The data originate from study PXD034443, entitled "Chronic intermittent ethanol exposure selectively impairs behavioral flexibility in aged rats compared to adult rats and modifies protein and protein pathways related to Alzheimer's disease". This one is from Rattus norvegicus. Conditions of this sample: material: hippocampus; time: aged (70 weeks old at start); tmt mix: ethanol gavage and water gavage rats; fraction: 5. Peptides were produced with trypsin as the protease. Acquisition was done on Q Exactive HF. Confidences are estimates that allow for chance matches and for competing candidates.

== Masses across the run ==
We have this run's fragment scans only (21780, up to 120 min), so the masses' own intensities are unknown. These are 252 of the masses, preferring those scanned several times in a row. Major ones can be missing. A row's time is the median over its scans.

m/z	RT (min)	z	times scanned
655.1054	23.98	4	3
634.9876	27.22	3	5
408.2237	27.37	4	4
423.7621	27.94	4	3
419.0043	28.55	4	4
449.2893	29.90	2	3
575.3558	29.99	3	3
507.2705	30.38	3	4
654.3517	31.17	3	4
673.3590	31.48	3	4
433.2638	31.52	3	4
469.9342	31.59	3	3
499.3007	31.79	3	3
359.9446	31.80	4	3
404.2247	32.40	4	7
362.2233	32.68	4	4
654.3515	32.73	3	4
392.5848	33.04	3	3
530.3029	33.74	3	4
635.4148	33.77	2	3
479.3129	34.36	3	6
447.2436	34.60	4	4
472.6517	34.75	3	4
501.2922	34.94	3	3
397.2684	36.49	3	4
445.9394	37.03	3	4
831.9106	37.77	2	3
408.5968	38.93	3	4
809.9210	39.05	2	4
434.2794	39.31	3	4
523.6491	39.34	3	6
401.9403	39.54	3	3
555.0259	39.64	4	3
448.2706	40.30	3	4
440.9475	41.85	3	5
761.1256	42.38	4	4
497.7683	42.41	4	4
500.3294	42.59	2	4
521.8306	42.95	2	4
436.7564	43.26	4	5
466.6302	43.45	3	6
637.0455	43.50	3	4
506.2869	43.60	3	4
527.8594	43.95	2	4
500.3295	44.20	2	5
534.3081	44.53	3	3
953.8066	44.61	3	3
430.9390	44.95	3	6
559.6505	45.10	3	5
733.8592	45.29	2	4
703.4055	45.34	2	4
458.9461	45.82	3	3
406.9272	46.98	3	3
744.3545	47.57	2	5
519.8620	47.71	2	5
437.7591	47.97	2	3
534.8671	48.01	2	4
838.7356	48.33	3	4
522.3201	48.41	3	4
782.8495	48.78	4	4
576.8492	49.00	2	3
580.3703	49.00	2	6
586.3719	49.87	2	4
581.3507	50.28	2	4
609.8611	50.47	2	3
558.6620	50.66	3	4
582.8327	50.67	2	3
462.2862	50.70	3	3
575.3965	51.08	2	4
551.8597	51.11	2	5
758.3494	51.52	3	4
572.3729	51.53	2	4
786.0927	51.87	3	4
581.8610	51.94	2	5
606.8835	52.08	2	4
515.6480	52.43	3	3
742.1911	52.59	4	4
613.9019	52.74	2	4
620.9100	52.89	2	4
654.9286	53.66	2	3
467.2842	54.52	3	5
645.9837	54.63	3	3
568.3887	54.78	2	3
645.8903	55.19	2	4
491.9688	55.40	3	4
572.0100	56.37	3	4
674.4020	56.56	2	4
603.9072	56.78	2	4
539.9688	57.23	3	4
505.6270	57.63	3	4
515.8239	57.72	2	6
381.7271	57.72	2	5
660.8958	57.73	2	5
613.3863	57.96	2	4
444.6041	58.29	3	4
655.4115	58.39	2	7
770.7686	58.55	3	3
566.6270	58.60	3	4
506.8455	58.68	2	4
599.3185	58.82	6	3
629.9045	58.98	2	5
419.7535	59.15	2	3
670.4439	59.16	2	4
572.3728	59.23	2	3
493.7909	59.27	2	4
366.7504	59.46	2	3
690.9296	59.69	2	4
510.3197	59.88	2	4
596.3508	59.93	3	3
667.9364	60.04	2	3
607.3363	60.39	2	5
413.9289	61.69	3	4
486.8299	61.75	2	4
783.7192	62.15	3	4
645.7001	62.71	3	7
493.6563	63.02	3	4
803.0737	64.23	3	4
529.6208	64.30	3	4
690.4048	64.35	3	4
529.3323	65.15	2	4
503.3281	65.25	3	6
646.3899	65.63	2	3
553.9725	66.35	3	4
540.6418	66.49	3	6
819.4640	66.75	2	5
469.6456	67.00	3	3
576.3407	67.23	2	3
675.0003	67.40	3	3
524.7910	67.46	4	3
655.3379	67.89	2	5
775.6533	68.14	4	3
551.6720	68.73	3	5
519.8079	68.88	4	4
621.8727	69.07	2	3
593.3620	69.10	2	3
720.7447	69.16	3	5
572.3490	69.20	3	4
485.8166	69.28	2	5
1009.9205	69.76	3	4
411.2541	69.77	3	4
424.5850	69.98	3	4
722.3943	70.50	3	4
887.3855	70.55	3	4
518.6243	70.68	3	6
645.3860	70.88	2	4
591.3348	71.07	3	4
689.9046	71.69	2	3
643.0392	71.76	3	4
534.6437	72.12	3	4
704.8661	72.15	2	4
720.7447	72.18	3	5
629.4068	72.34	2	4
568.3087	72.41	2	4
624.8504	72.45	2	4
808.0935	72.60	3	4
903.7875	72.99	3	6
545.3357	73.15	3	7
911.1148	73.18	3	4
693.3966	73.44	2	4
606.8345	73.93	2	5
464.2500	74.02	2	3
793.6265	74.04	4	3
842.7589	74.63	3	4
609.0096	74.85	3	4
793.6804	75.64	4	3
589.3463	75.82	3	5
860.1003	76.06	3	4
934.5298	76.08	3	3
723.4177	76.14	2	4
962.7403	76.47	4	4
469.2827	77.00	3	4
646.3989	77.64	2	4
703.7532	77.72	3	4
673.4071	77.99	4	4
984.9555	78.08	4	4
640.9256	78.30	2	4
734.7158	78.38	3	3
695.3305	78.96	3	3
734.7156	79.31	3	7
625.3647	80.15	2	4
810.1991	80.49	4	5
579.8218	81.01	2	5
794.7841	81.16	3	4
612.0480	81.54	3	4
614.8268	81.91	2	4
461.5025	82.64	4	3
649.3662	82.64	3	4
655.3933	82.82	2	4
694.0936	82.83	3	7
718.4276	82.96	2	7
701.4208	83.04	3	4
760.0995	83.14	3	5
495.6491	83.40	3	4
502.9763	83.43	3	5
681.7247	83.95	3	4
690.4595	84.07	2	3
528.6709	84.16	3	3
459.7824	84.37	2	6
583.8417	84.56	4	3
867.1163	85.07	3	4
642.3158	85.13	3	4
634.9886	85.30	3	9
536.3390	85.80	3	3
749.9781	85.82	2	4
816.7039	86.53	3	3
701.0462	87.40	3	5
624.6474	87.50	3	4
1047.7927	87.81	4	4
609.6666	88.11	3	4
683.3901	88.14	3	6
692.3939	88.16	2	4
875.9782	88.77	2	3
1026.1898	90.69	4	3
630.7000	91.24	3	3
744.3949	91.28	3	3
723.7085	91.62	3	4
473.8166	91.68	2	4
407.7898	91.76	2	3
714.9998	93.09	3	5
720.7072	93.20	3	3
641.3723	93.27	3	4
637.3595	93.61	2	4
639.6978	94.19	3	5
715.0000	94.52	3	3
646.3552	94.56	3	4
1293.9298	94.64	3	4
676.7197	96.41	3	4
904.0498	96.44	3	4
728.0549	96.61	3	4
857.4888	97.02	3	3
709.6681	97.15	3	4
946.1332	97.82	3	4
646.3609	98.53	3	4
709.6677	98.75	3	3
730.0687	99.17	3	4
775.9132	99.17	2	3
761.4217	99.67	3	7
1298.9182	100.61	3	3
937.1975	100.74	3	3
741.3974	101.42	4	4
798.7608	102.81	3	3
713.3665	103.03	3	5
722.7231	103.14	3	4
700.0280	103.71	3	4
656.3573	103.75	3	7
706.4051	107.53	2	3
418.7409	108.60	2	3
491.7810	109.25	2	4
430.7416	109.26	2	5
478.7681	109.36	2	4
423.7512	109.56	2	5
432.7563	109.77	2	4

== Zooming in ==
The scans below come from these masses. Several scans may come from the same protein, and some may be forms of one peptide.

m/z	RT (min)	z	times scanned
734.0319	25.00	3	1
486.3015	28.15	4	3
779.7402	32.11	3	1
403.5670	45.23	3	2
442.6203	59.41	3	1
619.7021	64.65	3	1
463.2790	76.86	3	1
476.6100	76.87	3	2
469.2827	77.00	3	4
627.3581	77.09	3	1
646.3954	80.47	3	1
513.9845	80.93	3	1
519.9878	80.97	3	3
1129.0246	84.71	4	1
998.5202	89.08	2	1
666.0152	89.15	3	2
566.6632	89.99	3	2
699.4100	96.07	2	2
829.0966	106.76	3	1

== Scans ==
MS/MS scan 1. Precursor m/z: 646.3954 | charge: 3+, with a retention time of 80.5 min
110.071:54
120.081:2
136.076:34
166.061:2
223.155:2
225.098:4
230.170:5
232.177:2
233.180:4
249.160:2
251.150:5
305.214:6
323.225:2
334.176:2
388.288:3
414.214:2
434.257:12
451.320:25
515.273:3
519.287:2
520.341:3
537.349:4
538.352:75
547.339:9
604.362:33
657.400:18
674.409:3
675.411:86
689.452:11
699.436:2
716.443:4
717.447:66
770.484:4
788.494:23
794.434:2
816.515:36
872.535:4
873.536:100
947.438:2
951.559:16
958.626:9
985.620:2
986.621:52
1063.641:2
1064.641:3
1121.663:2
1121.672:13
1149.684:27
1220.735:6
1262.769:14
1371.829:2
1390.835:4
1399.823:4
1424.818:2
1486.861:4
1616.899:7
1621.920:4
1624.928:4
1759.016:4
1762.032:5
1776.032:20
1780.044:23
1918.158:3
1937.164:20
Possible peptides:
1) (tmtpro)-ELGIVGLYLHSK(tmtpro), 99%
Protein: Microtubule-associated protein (Map4, A0A8I5ZRQ1)
Peak annotations: 110.071 [immonium H], 136.076 [immonium Y], 223.155 [internal-LH-CO], 225.098 [internal-HS], 251.150 [internal-LH], 305.214 [whole tag], 334.176 [internal-GLY], 414.214 [internal-YLH], 434.257 [b1], 451.320 [y1], 520.341 [y2-H2O], 538.352 [y2], 547.339 [b2], 604.362 [b3], 657.400 [y3-H2O], 675.411 [y3], 689.452 [a4], 699.436 [b4-H2O], 717.447 [b4], 770.484 [y4-H2O], 788.494 [y4], 816.515 [b5], 873.536 [b6], 951.559 [y5], 958.626 [a7], 986.621 [b7], 1064.641 [y6], 1121.663 [y7], 1149.684 [b8], 1220.735 [y8], 1262.769 [b9], 1371.829 [a10], 1390.835 [y10], 1399.823 [b10], 1486.861 [b11], 1937.164 [precursor]

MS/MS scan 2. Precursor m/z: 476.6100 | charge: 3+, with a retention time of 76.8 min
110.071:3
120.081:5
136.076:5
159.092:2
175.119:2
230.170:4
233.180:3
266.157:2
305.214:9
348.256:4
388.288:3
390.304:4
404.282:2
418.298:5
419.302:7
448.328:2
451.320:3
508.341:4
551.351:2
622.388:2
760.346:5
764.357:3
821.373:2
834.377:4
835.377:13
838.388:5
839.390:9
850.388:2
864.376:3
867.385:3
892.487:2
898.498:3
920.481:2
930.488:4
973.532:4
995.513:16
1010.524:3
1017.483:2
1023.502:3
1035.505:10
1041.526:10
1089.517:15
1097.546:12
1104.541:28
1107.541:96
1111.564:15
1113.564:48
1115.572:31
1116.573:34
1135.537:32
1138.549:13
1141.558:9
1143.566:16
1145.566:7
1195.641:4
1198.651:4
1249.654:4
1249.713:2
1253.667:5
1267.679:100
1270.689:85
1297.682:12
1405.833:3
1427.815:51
Possible peptides:
1) (tmtpro)-LGFFEGK(tmtpro) plus a sodium ion in place of a proton (+21.982 Da), site not determined, 30%
Protein: Microtubule-associated protein (Map4, A0A8I5ZRQ1), if the peptide is right
Peak annotations: 120.081 [immonium F], 305.214 [whole tag], 390.304 [a1], 418.298 [b1], 451.320 [y1], 508.341 [y2], 622.388 [b3], 892.487 [a5], 920.481 [b5], 1010.524 [y6], 1427.815 [precursor]

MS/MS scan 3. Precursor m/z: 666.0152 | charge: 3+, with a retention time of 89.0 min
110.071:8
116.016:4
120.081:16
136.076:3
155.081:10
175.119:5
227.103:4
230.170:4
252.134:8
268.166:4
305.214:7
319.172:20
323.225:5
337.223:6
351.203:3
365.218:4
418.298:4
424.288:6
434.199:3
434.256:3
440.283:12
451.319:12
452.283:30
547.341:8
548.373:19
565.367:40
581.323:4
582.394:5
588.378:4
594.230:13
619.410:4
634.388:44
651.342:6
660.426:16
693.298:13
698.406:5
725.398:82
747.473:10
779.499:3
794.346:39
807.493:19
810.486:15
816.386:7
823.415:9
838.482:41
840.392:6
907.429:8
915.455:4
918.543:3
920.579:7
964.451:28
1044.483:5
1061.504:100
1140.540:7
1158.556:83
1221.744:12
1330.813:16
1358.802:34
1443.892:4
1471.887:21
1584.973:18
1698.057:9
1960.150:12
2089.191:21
Possible peptides:
1) (tmtpro)-FLC(cam)LPPGITVC(cam)DSGR, 99%
Protein: Vacuolar protein sorting-associated protein 11 homolog (Vps11, D3ZTB4)
Peak annotations: 120.081 [immonium F], 155.081 [internal-PG], 175.119 [y1], 252.134 [internal-PPG], 268.166 [internal-PGI], 305.214 [whole tag], 319.172 [y3], 365.218 [internal-LPPG], 424.288 [a1], 434.199 [y4], 452.283 [b1], 565.367 [b2], 594.230 [y5], 693.298 [y6], 725.398 [b3], 794.346 [y7], 810.486 [a4], 838.482 [b4], 907.429 [y8], 964.451 [y9], 1044.483 [y10-NH3], 1061.504 [y10], 1140.540 [y11-H2O], 1158.556 [y11]

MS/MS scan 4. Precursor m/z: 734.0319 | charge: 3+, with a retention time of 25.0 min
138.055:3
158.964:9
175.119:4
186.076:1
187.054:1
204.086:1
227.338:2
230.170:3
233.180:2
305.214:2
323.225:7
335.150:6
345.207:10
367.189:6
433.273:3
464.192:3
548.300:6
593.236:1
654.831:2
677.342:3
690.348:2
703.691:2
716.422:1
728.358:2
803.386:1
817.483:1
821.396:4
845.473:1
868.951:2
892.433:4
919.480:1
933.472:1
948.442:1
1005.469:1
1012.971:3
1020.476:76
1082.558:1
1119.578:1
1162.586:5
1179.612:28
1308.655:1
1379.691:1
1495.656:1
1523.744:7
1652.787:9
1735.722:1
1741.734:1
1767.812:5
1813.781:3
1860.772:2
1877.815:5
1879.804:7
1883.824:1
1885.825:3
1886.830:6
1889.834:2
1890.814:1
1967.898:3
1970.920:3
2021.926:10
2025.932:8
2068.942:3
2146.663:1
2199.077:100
Possible peptides:
1) (tmtpro)-QDEGSAEPGK(tmtpro)EEC(cam)R, 99%
Protein: F-box/WD repeat-containing protein 4 (Fbxw4, D4A2V7)
Peak annotations: 175.119 [y1], 305.214 [whole tag], 335.150 [y2], 433.273 [b1], 464.192 [y3], 548.300 [b2], 593.236 [y4], 654.831 [y8++], 677.342 [b3], 690.348 [y9++], 716.422 [internal-EPGK(tmtpro)], 728.358 [precursor-NH3+++], 803.386 [b5-H2O], 821.396 [b5], 845.473 [internal-PGK(tmtpro)EE], 868.951 [b11++], 892.433 [b6], 933.472 [b12++], 1082.558 [y6], 1162.586 [y7-NH3], 1179.612 [y7], 1308.655 [y8], 1379.691 [y9], 1523.744 [y11], 1652.787 [y12], 1767.812 [y13]

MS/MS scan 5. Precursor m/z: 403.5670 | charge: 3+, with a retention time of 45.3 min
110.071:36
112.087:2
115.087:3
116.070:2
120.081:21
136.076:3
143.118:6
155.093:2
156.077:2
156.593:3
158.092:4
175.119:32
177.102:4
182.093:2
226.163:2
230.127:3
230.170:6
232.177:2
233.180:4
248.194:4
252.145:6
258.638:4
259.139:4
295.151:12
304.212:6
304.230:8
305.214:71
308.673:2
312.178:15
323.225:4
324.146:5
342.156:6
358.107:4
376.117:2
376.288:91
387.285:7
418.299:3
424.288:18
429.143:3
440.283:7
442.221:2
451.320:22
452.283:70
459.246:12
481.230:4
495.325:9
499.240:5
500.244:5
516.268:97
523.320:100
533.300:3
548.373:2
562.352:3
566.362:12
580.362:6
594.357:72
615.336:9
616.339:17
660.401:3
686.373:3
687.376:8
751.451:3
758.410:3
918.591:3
Possible peptides:
1) (tmtpro)-FAAVGFHR, 99%
Protein: 17-beta-hydroxysteroid dehydrogenase 13 (Hsd17b13, Q5M875) (or a close relative)
Peak annotations: 110.071 [immonium H], 112.087 [immonium R-NH3], 120.081 [immonium F], 156.593 [y2++], 158.092 [y1-NH3], 175.119 [y1], 230.127 [y3++], 258.638 [y4++], 295.151 [y2-NH3], 305.214 [whole tag], 312.178 [y2], 342.156 [internal-GFH], 424.288 [a1], 442.221 [y3-NH3], 452.283 [b1], 459.246 [y3], 495.325 [a2], 499.240 [y4-NH3], 516.268 [y4], 523.320 [b2], 566.362 [a3], 594.357 [b3], 615.336 [y5], 686.373 [y6]

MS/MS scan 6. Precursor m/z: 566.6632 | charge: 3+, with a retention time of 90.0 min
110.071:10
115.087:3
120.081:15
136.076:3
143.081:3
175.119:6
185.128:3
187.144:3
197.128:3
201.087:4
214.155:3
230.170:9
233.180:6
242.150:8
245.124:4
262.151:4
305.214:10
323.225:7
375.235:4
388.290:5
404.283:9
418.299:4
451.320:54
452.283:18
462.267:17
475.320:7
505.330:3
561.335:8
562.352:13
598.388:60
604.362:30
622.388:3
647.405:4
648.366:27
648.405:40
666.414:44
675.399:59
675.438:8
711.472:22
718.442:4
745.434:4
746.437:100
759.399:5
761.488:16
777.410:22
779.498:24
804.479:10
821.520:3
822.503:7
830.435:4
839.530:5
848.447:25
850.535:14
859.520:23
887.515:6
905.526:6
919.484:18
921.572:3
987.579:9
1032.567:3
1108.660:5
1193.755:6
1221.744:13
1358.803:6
Possible peptides:
1) (tmtpro)-FITLAAESVSLSR, 99%
Protein: Ribosomal protein S6 kinase related (Bltp2, F1LSX1)
Peak annotations: 120.081 [immonium F], 175.119 [y1], 245.124 [y2-NH3], 262.151 [y2], 305.214 [whole tag], 375.235 [y3], 452.283 [b1], 462.267 [y4], 561.335 [y5], 648.366 [y6], 648.405 [b3-H2O], 666.414 [b3], 759.399 [y7-H2O], 761.488 [b4-H2O], 777.410 [y7], 779.498 [b4], 830.435 [y8-H2O], 848.447 [y8], 850.535 [b5], 919.484 [y9], 921.572 [b6], 1032.567 [y10]

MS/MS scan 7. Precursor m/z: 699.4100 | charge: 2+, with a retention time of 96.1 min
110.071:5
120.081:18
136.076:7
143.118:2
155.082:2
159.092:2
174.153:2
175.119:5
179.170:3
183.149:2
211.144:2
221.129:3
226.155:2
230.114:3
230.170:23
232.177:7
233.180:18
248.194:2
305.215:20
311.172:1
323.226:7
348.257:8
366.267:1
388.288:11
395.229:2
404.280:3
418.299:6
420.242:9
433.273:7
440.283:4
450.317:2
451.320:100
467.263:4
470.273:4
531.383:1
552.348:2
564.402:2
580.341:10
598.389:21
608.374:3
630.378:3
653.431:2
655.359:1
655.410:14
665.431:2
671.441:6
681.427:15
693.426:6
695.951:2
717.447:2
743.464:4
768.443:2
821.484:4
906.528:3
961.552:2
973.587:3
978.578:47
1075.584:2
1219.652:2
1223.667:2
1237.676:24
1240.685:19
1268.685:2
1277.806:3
Possible peptides:
1) (tmtpro)-DPILYLFGR, 99%
Protein: Testis expressed 2 (Tex2, G3V9L1)
Peak annotations: 120.081 [immonium F], 136.076 [immonium Y], 175.119 [y1], 305.215 [whole tag], 420.242 [b1], 630.378 [b3], 655.359 [y5], 743.464 [b4], 768.443 [y6], 906.528 [b5], 961.552 [y8-NH3], 978.578 [y8]

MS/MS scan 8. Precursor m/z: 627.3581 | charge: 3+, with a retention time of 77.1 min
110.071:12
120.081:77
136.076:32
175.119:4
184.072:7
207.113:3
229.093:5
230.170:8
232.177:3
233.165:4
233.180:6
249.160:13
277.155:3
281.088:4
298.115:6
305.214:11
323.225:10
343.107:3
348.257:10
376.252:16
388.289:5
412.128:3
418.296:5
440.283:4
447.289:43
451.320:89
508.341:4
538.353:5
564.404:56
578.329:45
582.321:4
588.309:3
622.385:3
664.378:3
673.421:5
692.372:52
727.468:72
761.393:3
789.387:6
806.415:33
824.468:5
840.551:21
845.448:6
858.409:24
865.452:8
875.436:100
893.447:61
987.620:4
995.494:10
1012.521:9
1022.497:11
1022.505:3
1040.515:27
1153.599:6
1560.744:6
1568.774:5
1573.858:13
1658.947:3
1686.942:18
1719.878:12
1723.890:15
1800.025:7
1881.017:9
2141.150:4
Possible peptides:
1) (tmtpro)-AAMNNSFIYIK(tmtpro), 99%
Protein: Ribosomal protein S6 kinase related (Bltp2, F1LSX1)
Peak annotations: 120.081 [immonium F], 136.076 [immonium Y], 229.093 [internal-NN], 249.160 [internal-IY-CO], 277.155 [internal-IY], 305.214 [whole tag], 348.257 [a1], 376.252 [b1], 447.289 [b2], 451.320 [y1], 564.404 [y2], 578.329 [b3], 664.378 [a4], 692.372 [b4], 727.468 [y3], 789.387 [b5-NH3], 806.415 [b5], 840.551 [y4], 865.452 [a6], 875.436 [b6-H2O], 893.447 [b6], 987.620 [y5], 1012.521 [a7], 1022.505 [b7-H2O], 1040.515 [b7], 1153.599 [b8]

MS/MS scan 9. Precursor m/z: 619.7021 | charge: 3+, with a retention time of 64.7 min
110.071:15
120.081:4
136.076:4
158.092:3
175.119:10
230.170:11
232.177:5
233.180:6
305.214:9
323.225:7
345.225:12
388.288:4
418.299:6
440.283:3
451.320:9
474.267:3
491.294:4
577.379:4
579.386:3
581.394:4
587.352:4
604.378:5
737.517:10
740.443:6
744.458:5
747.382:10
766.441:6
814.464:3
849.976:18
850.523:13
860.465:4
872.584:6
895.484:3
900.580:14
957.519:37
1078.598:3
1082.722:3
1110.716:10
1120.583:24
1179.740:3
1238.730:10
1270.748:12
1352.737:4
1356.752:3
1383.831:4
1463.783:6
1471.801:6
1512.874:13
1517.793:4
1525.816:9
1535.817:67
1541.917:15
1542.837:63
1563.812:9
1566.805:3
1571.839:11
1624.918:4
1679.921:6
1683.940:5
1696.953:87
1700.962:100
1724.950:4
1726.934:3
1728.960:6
Possible peptides:
1) (tmtpro)-K(tmtpro)YPIC(cam)IELGR, 99%
Protein: Testis expressed 2 (Tex2, G3V9L1)
Peak annotations: 136.076 [immonium Y], 158.092 [y1-NH3], 175.119 [y1], 305.214 [whole tag], 345.225 [y3], 474.267 [y4], 587.352 [y5], 737.517 [b1], 747.382 [y6], 860.465 [y7], 872.584 [a2], 900.580 [b2], 957.519 [y8], 1082.722 [a4], 1110.716 [b4], 1120.583 [y9], 1270.748 [b5], 1383.831 [b6], 1512.874 [b7]

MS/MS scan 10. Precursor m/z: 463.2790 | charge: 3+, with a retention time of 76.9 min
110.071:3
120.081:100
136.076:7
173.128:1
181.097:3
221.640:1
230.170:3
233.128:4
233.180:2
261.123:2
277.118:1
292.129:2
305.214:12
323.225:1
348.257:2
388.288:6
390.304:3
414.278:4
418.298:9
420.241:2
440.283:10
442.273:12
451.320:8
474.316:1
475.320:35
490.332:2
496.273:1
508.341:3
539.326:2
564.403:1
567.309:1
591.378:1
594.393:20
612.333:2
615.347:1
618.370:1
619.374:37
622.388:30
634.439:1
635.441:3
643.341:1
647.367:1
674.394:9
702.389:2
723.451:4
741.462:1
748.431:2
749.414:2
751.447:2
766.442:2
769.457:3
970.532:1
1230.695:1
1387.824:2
Possible peptides:
1) (tmtpro)-LGFFE(-h2o)GK(tmtpro), 90%
Protein: Microtubule-associated protein (Map4, A0A8I5ZRQ1)
Peak annotations: 120.081 [immonium F], 305.214 [whole tag], 390.304 [a1], 418.298 [b1], 451.320 [y1], 475.320 [b2], 490.332 [y2-H2O], 508.341 [y2], 594.393 [a3], 619.374 [y3], 622.388 [b3], 741.462 [a4], 748.431 [y4-H2O], 749.414 [y4-NH3], 751.447 [b4-H2O], 766.442 [y4], 769.457 [b4], 970.532 [y6], 1387.824 [precursor]

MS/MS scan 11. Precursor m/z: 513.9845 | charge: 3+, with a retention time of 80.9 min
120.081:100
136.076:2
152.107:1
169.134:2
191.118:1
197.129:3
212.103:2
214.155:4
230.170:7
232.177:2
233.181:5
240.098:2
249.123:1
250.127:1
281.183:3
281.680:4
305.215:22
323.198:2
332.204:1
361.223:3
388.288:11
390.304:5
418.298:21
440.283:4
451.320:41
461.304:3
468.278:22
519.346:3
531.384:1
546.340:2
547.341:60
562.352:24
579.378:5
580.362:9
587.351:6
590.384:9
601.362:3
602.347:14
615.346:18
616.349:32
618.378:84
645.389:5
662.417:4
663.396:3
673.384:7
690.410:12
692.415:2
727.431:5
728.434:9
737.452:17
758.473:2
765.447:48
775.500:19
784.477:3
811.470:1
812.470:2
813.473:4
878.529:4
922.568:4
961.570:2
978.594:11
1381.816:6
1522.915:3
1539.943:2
Possible peptides:
1) (tmtpro)-LEAFLT(-h2o)QK(tmtpro), 90%
Protein: Dual specificity mitogen-activated protein kinase kinase 1 (Map2k1, Q01986) (or a close relative)
Peak annotations: 120.081 [immonium F], 169.134 [internal-LT(-h2o)-CO], 197.129 [internal-LT(-h2o)], 212.103 [internal-T(-h2o)Q], 281.680 [y2-NH3++], 305.215 [whole tag], 323.198 [y3-NH3++], 390.304 [a1], 418.298 [b1], 451.320 [y1], 519.346 [a2], 547.341 [b2], 562.352 [y2-NH3], 579.378 [y2], 590.384 [a3], 618.378 [b3], 645.389 [y3-NH3], 662.417 [y3], 737.452 [a4], 758.473 [y4-NH3], 765.447 [b4], 775.500 [y4], 878.529 [b5], 922.568 [y5], 961.570 [b6], 1539.943 [precursor]

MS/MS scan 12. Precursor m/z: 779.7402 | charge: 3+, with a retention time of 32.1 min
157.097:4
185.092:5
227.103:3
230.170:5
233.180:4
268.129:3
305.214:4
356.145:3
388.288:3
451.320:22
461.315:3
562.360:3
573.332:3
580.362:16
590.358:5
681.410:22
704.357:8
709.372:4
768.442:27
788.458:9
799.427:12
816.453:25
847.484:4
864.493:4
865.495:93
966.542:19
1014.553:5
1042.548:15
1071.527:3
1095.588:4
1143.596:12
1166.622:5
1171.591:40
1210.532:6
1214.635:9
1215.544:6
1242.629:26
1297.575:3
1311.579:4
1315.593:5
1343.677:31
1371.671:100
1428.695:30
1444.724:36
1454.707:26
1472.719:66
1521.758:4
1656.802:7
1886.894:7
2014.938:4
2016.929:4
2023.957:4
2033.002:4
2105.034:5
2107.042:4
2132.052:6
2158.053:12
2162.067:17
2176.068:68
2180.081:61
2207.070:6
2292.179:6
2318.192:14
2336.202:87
Possible peptides:
1) (tmtpro)-REPEPEEAETPSTEK(tmtpro), 99%
Protein: a variant or close relative of m7GpppX diphosphatase (Dcps, Q8K4F7)
Peak annotations: 157.097 [internal-PS-CO], 185.092 [internal-PS], 227.103 [internal-EP], 305.214 [whole tag], 356.145 [internal-EPE], 451.320 [y1], 461.315 [b1], 562.360 [a2], 573.332 [b2-NH3], 580.362 [y2], 590.358 [b2], 681.410 [y3], 768.442 [y4], 788.458 [a4], 799.427 [b4-NH3], 816.453 [b4], 847.484 [y5-H2O], 865.495 [y5], 966.542 [y6], 1014.553 [a6], 1042.548 [b6], 1095.588 [y7], 1143.596 [a7], 1166.622 [y8], 1171.591 [b7], 1214.635 [a8], 1242.629 [b8], 1343.677 [a9], 1371.671 [b9], 1444.724 [a10], 1454.707 [b10-H2O], 1472.719 [b10], 1521.758 [y11], 1656.802 [b12], 1886.894 [b14]

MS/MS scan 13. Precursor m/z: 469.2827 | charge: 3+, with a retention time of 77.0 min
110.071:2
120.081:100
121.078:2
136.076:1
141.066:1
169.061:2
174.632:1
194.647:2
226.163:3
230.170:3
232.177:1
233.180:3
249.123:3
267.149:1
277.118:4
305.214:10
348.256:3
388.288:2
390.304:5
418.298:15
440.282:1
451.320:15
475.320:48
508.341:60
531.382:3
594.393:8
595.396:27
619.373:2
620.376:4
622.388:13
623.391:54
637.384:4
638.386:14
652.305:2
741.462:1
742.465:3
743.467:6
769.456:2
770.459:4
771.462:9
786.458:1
Relative to scan 10, the neutral mass is about 18.01 Da heavier. Recurring here: scan 10's b1, b2, b3, b4, y1 and y2. Shifted by that mass: scan 10's y3 to 637.384.
Possible peptides:
1) (tmtpro)-LGFFEGK(tmtpro), 99%
Protein: Microtubule-associated protein (Map4, A0A8I5ZRQ1)
Peak annotations: 120.081 [immonium F], 226.163 [y1++], 249.123 [internal-FE-CO], 277.118 [internal-FE], 305.214 [whole tag], 390.304 [a1], 418.298 [b1], 451.320 [y1], 475.320 [b2], 508.341 [y2], 594.393 [a3], 619.373 [y3-H2O], 622.388 [b3], 637.384 [y3], 741.462 [a4], 769.456 [b4]

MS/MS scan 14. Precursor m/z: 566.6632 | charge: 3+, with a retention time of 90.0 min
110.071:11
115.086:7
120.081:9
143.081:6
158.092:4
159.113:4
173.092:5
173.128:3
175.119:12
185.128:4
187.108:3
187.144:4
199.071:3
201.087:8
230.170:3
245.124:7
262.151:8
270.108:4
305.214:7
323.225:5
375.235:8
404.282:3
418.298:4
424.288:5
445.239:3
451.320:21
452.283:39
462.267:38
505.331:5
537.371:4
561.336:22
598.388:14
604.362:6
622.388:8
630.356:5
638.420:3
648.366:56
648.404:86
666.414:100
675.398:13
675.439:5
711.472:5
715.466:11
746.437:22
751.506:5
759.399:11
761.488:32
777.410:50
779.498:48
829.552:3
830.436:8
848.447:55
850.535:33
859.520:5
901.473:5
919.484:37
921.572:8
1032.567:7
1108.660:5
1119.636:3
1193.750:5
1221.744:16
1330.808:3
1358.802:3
Same precursor as scan 6 and at about the same time. The peaks in common include scan 6's y3, y4, y5, y6, y7, y8, y9 and y10.
Possible peptides:
1) (tmtpro)-FITLAAESVSLSR, 99%
Protein: Ribosomal protein S6 kinase related (Bltp2, F1LSX1)
Peak annotations: 115.086 [internal-AA-CO], 120.081 [immonium F], 143.081 [internal-AA], 158.092 [y1-NH3], 159.113 [internal-SV-CO], 173.092 [internal-AE-CO], 175.119 [y1], 185.128 [internal-LA], 187.108 [internal-SV], 201.087 [internal-AE], 245.124 [y2-NH3], 262.151 [y2], 305.214 [whole tag], 375.235 [y3], 424.288 [a1], 445.239 [y4-NH3], 452.283 [b1], 462.267 [y4], 537.371 [a2], 561.336 [y5], 630.356 [y6-H2O], 638.420 [a3], 648.366 [y6], 648.404 [b3-H2O], 666.414 [b3], 751.506 [a4], 759.399 [y7-H2O], 761.488 [b4-H2O], 777.410 [y7], 779.498 [b4], 830.436 [y8-H2O], 848.447 [y8], 850.535 [b5], 901.473 [y9-H2O], 919.484 [y9], 921.572 [b6], 1032.567 [y10], 1119.636 [b8-H2O]

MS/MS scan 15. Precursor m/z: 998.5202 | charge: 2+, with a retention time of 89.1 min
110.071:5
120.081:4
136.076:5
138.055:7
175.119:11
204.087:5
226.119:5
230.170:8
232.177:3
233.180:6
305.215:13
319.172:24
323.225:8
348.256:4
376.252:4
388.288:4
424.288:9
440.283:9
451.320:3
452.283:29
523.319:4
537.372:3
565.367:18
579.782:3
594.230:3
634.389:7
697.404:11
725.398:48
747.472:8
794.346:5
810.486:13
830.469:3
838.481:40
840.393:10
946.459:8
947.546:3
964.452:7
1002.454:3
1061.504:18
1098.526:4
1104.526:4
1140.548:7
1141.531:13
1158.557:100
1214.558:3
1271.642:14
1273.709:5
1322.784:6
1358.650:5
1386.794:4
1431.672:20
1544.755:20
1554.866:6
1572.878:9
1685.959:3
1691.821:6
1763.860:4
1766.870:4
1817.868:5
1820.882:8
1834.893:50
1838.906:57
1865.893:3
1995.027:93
Same neutral mass as scan 3, at another charge and at about the same time. The peaks in common include scan 3's b4, y1, y3, y5, y7, y9, y10 and y11.
Possible peptides:
1) (tmtpro)-FLC(cam)LPPGITVC(cam)DSGR, 99%
Protein: Vacuolar protein sorting-associated protein 11 homolog (Vps11, D3ZTB4)
Peak annotations: 120.081 [immonium F], 175.119 [y1], 305.215 [whole tag], 319.172 [y3], 424.288 [a1], 452.283 [b1], 537.372 [a2], 565.367 [b2], 579.782 [y11++], 594.230 [y5], 697.404 [a3], 725.398 [b3], 794.346 [y7], 810.486 [a4], 838.481 [b4], 964.452 [y9], 1061.504 [y10], 1140.548 [y11-H2O], 1141.531 [y11-NH3], 1158.557 [y11], 1271.642 [y12], 1431.672 [y13], 1544.755 [y14]

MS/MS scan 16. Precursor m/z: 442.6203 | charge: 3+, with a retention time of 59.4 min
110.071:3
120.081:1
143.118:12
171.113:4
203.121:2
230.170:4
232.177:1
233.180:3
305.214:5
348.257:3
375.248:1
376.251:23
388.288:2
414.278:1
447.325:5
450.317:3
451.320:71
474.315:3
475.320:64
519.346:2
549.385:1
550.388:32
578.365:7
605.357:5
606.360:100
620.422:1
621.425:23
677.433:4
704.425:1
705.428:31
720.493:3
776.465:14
Possible peptides:
1) (tmtpro)-AVMVAVK(tmtpro), 99%
Protein: Isoleucine--tRNA ligase, cytoplasmic (Iars1, F1LS86)
Peak annotations: 143.118 [internal-VA-CO], 171.113 [internal-VA], 305.214 [whole tag], 348.257 [a1], 376.251 [b1], 447.325 [a2], 451.320 [y1], 475.320 [b2], 550.388 [y2], 578.365 [a3], 606.360 [b3], 621.425 [y3], 677.433 [a4], 705.428 [b4], 720.493 [y4], 776.465 [b5]

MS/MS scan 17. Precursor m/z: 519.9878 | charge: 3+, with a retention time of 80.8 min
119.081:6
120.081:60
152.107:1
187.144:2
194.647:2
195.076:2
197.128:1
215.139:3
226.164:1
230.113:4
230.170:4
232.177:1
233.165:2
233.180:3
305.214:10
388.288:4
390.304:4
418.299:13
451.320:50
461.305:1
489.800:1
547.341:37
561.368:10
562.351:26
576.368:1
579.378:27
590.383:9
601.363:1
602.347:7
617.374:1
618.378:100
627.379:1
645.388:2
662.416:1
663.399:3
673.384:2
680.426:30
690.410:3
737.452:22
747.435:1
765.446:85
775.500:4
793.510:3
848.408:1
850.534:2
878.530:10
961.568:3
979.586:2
Against scan 11, the neutral mass is about 18.01 Da heavier. The peaks in common include that scan's b1, b2, b3, b4, b5, y1 and y2. Moved by the same mass: that scan's b6 to 979.586, y3 to 680.426, y4 to 793.510.
Possible peptides:
1) (tmtpro)-LEAFLTQK(tmtpro), 99%
Protein: Dual specificity mitogen-activated protein kinase kinase 1 (Map2k1, Q01986) (or a close relative)
Peak annotations: 120.081 [immonium F], 187.144 [internal-LT-CO], 197.128 [internal-LT-H2O], 215.139 [internal-LT], 226.164 [y1++], 230.113 [internal-TQ], 305.214 [whole tag], 390.304 [a1], 418.299 [b1], 451.320 [y1], 547.341 [b2], 561.368 [y2-H2O], 562.351 [y2-NH3], 579.378 [y2], 590.383 [a3], 618.378 [b3], 662.416 [y3-H2O], 663.399 [y3-NH3], 680.426 [y3], 737.452 [a4], 747.435 [b4-H2O], 765.446 [b4], 775.500 [y4-H2O], 793.510 [y4], 850.534 [a5], 878.530 [b5], 961.568 [b6-H2O], 979.586 [b6]

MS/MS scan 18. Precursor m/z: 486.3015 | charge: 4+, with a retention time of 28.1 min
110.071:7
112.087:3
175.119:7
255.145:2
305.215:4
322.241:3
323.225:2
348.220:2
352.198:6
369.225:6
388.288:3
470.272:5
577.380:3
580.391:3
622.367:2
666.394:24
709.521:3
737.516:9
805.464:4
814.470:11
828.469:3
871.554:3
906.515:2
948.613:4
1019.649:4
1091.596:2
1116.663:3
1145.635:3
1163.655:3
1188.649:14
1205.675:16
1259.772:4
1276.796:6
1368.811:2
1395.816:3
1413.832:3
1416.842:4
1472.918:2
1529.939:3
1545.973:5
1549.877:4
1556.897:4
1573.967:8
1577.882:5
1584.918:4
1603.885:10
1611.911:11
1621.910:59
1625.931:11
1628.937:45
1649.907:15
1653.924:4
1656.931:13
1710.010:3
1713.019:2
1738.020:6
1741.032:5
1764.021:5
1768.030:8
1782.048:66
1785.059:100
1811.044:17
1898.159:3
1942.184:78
Possible peptides:
1) (tmtpro)-K(tmtpro)PNATRPVTPPR, 99%
Protein: Serine/threonine-protein phosphatase PP1-gamma catalytic subunit (Ppp1cc, P63088)
Peak annotations: 112.087 [immonium R-NH3], 175.119 [y1], 255.145 [y2-NH3], 305.215 [whole tag], 352.198 [y3-NH3], 369.225 [y3], 470.272 [y4], 666.394 [y6], 709.521 [a1], 737.516 [b1], 805.464 [y7-NH3], 906.515 [y8-NH3], 948.613 [b3], 1019.649 [b4], 1091.596 [y10-NH3], 1188.649 [y11-NH3], 1205.675 [y11], 1259.772 [b6-NH3], 1276.796 [b6], 1472.918 [b8], 1545.973 [a9], 1573.967 [b9], 1942.184 [precursor]

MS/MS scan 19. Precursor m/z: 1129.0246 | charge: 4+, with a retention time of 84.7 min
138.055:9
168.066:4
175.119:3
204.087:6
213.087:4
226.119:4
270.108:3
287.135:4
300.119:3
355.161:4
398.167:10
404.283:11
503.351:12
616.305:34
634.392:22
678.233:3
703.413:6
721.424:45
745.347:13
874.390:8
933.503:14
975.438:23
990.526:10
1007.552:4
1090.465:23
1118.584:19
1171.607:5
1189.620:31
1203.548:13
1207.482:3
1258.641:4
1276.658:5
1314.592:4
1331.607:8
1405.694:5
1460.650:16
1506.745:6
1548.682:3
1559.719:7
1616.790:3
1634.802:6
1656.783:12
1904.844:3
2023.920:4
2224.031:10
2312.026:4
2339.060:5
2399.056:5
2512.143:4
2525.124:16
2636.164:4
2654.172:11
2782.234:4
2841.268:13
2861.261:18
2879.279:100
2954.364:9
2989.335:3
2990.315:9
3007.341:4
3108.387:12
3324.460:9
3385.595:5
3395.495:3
Possible peptides:
1) (tmtpro)-VVMSPDGQASETQPQEGEDSLGSANLVEQLDTEEPEQSR + a sodium ion in place of a proton (+21.982 Da) (site open), 90%
Protein: Small ribosomal subunit protein mS27 (Mrps27, D4A3E8)
Peak annotations: 175.119 [y1], 213.087 [internal-PD], 226.119 [internal-QP], 270.108 [internal-PDG], 287.135 [internal-QAS], 300.119 [internal-SPD], 355.161 [internal-PQE], 398.167 [internal-PDGQ], 404.283 [b1], 503.351 [b2], 616.305 [y5], 634.392 [b3], 678.233 [internal-PQEGED(na)], 703.413 [b4-H2O], 721.424 [b4], 745.347 [y6], 874.390 [y7], 933.503 [b6], 975.438 [y8], 990.526 [b7], 1090.465 [y9], 1118.584 [b8], 1171.607 [b9-H2O], 1189.620 [b9], 1203.548 [y10], 1258.641 [b10-H2O], 1276.658 [b10], 1314.592 [y11-NH3], 1331.607 [y11], 1405.694 [b11], 1460.650 [y12], 1506.745 [b12], 1559.719 [y13], 1616.790 [b13-H2O], 1634.802 [b13], 2312.026 [b19], 2339.060 [y21], 2399.056 [b20], 2512.143 [b21], 2525.124 [y23], 2636.164 [y24-H2O], 2654.172 [y24], 2782.234 [y25], 2841.268 [b25], 2861.261 [y26-H2O], 2879.279 [y26], 2954.364 [b26], 2989.335 [y27-H2O], 2990.315 [y27-NH3], 3007.341 [y27], 3108.387 [y28], 3324.460 [y30], 3395.495 [y31]

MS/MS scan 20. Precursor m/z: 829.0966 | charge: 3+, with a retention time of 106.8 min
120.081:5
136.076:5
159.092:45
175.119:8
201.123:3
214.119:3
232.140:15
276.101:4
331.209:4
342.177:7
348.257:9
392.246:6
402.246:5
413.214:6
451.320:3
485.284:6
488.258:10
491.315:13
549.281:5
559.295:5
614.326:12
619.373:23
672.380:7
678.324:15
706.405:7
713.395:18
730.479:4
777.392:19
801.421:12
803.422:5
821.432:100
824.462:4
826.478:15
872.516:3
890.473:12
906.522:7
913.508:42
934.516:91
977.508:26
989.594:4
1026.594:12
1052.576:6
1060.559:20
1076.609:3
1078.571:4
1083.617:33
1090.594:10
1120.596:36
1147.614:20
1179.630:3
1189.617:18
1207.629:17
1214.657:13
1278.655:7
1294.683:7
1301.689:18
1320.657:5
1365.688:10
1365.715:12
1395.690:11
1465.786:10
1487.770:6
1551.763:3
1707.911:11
Possible peptides:
1) (tmtpro)-SVQSDIWSMGLSLVEM(ox)AVGR, 99%
Protein: Dual specificity mitogen-activated protein kinase kinase 1 (Map2k1, Q01986)
Peak annotations: 159.092 [immonium W], 175.119 [y1], 201.123 [internal-LS], 232.140 [y2], 276.101 [internal-SMG], 331.209 [y3], 392.246 [b1], 402.246 [y4], 485.284 [y5-CH4SO], 491.315 [b2], 549.281 [y5], 614.326 [y6-CH4SO], 619.373 [b3], 678.324 [y6], 706.405 [b4], 713.395 [y7-CH4SO], 777.392 [y7], 803.422 [b5-H2O], 821.432 [b5], 826.478 [y8-CH4SO], 890.473 [y8], 906.522 [a6], 913.508 [y9-CH4SO], 934.516 [b6], 977.508 [y9], 1026.594 [y10-CH4SO], 1083.617 [y11-CH4SO], 1090.594 [y10], 1120.596 [b7], 1147.614 [y11], 1179.630 [a8], 1189.617 [b8-H2O], 1207.629 [b8], 1214.657 [y12-CH4SO], 1278.655 [y12], 1301.689 [y13-CH4SO], 1320.657 [b9-H2O], 1365.688 [y13], 1395.690 [b10], 1487.770 [y14-CH4SO], 1551.763 [y14]

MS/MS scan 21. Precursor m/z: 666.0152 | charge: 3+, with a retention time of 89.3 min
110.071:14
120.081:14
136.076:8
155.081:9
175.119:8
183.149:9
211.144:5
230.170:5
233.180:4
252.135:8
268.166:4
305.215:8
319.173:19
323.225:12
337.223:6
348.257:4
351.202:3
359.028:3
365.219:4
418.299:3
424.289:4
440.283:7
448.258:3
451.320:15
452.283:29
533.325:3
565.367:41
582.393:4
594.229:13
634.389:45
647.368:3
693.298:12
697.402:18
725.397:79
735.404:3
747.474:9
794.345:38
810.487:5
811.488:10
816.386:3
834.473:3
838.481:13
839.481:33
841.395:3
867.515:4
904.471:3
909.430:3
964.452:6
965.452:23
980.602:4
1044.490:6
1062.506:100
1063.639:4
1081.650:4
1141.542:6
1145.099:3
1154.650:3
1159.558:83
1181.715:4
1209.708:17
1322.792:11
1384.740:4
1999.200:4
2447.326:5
Same precursor as scan 3 and at about the same time. The peaks in common include that scan's b3, b4, y1, y3, y5, y6, y7 and y9.
Possible peptides:
1) (tmtpro)-FLC(cam)LPPGITVC(cam)DSGR, 99%
Protein: Vacuolar protein sorting-associated protein 11 homolog (Vps11, D3ZTB4)
Peak annotations: 120.081 [immonium F], 175.119 [y1], 252.135 [internal-PPG], 268.166 [internal-PGI], 305.215 [whole tag], 319.173 [y3], 365.219 [internal-LPPG], 424.289 [a1], 452.283 [b1], 565.367 [b2], 594.229 [y5], 693.298 [y6], 697.402 [a3], 725.397 [b3], 794.345 [y7], 810.487 [a4], 838.481 [b4], 964.452 [y9]

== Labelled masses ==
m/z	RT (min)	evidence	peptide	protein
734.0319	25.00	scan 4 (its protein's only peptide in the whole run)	(tmtpro)-QDEGSAEPGK(tmtpro)EEC(cam)R	Fbxw4 (rests on one peptide)
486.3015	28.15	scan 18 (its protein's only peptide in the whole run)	(tmtpro)-K(tmtpro)PNATRPVTPPR	Ppp1cc (rests on one peptide)
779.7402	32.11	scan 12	(tmtpro)-REPEPEEAETPSTEK(tmtpro)	a variant or close relative of Dcps
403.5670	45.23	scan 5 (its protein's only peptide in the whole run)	(tmtpro)-FAAVGFHR	Hsd17b13 (or a close relative) (rests on one peptide)
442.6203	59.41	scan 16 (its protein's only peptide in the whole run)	(tmtpro)-AVMVAVK(tmtpro)	Iars1 (rests on one peptide)
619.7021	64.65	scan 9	(tmtpro)-K(tmtpro)YPIC(cam)IELGR	Tex2
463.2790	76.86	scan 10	(tmtpro)-LGFFE(-h2o)GK(tmtpro)	Map4
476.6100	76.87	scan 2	(tmtpro)-LGFFEGK(tmtpro) + a sodium ion in place of a proton (+21.982 Da) (site open) (only a guess)	Map4, if the peptide is right
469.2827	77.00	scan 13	(tmtpro)-LGFFEGK(tmtpro)	Map4
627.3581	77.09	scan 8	(tmtpro)-AAMNNSFIYIK(tmtpro)	Bltp2
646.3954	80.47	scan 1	(tmtpro)-ELGIVGLYLHSK(tmtpro)	Map4
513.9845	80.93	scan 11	(tmtpro)-LEAFLT(-h2o)QK(tmtpro)	Map2k1 (or a close relative)
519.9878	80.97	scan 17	(tmtpro)-LEAFLTQK(tmtpro)	Map2k1 (or a close relative)
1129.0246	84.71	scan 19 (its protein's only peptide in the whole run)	(tmtpro)-VVMSPDGQASETQPQEGEDSLGSANLVEQLDTEEPEQSR + a sodium ion in place of a proton (+21.982 Da) (site open)	Mrps27 (rests on one peptide)
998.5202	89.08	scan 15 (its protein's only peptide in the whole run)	(tmtpro)-FLC(cam)LPPGITVC(cam)DSGR	Vps11 (rests on one peptide)
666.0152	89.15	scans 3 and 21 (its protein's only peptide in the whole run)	(tmtpro)-FLC(cam)LPPGITVC(cam)DSGR	Vps11 (rests on one peptide)
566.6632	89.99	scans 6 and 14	(tmtpro)-FITLAAESVSLSR	Bltp2
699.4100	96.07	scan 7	(tmtpro)-DPILYLFGR	Tex2
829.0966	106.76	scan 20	(tmtpro)-SVQSDIWSMGLSLVEM(ox)AVGR	Map2k1

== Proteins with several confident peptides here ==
- Scans 1, 10 and 13: 2 peptides of Microtubule-associated protein (Map4, A0A8I5ZRQ1). These scans cover residues 81-87 and 415-426 of its 904 residues. Scan 2 may belong here too.
- Scans 6, 8 and 14: 2 peptides of Ribosomal protein S6 kinase related (Bltp2, F1LSX1). These scans cover residues 749-761 and 2109-2119 of its 2234 residues.
- Scans 7 and 9: 2 peptides of Testis expressed 2 (Tex2, G3V9L1). These scans cover residues 626-635 and 681-689 of its 1122 residues.
- Scans 11, 17 and 20: 2 peptides of Dual specificity mitogen-activated protein kinase kinase 1 (Map2k1, Q01986). These scans cover residues 50-57 and 241-260 of its 393 residues. 1 of the peptides could also come from a close relative.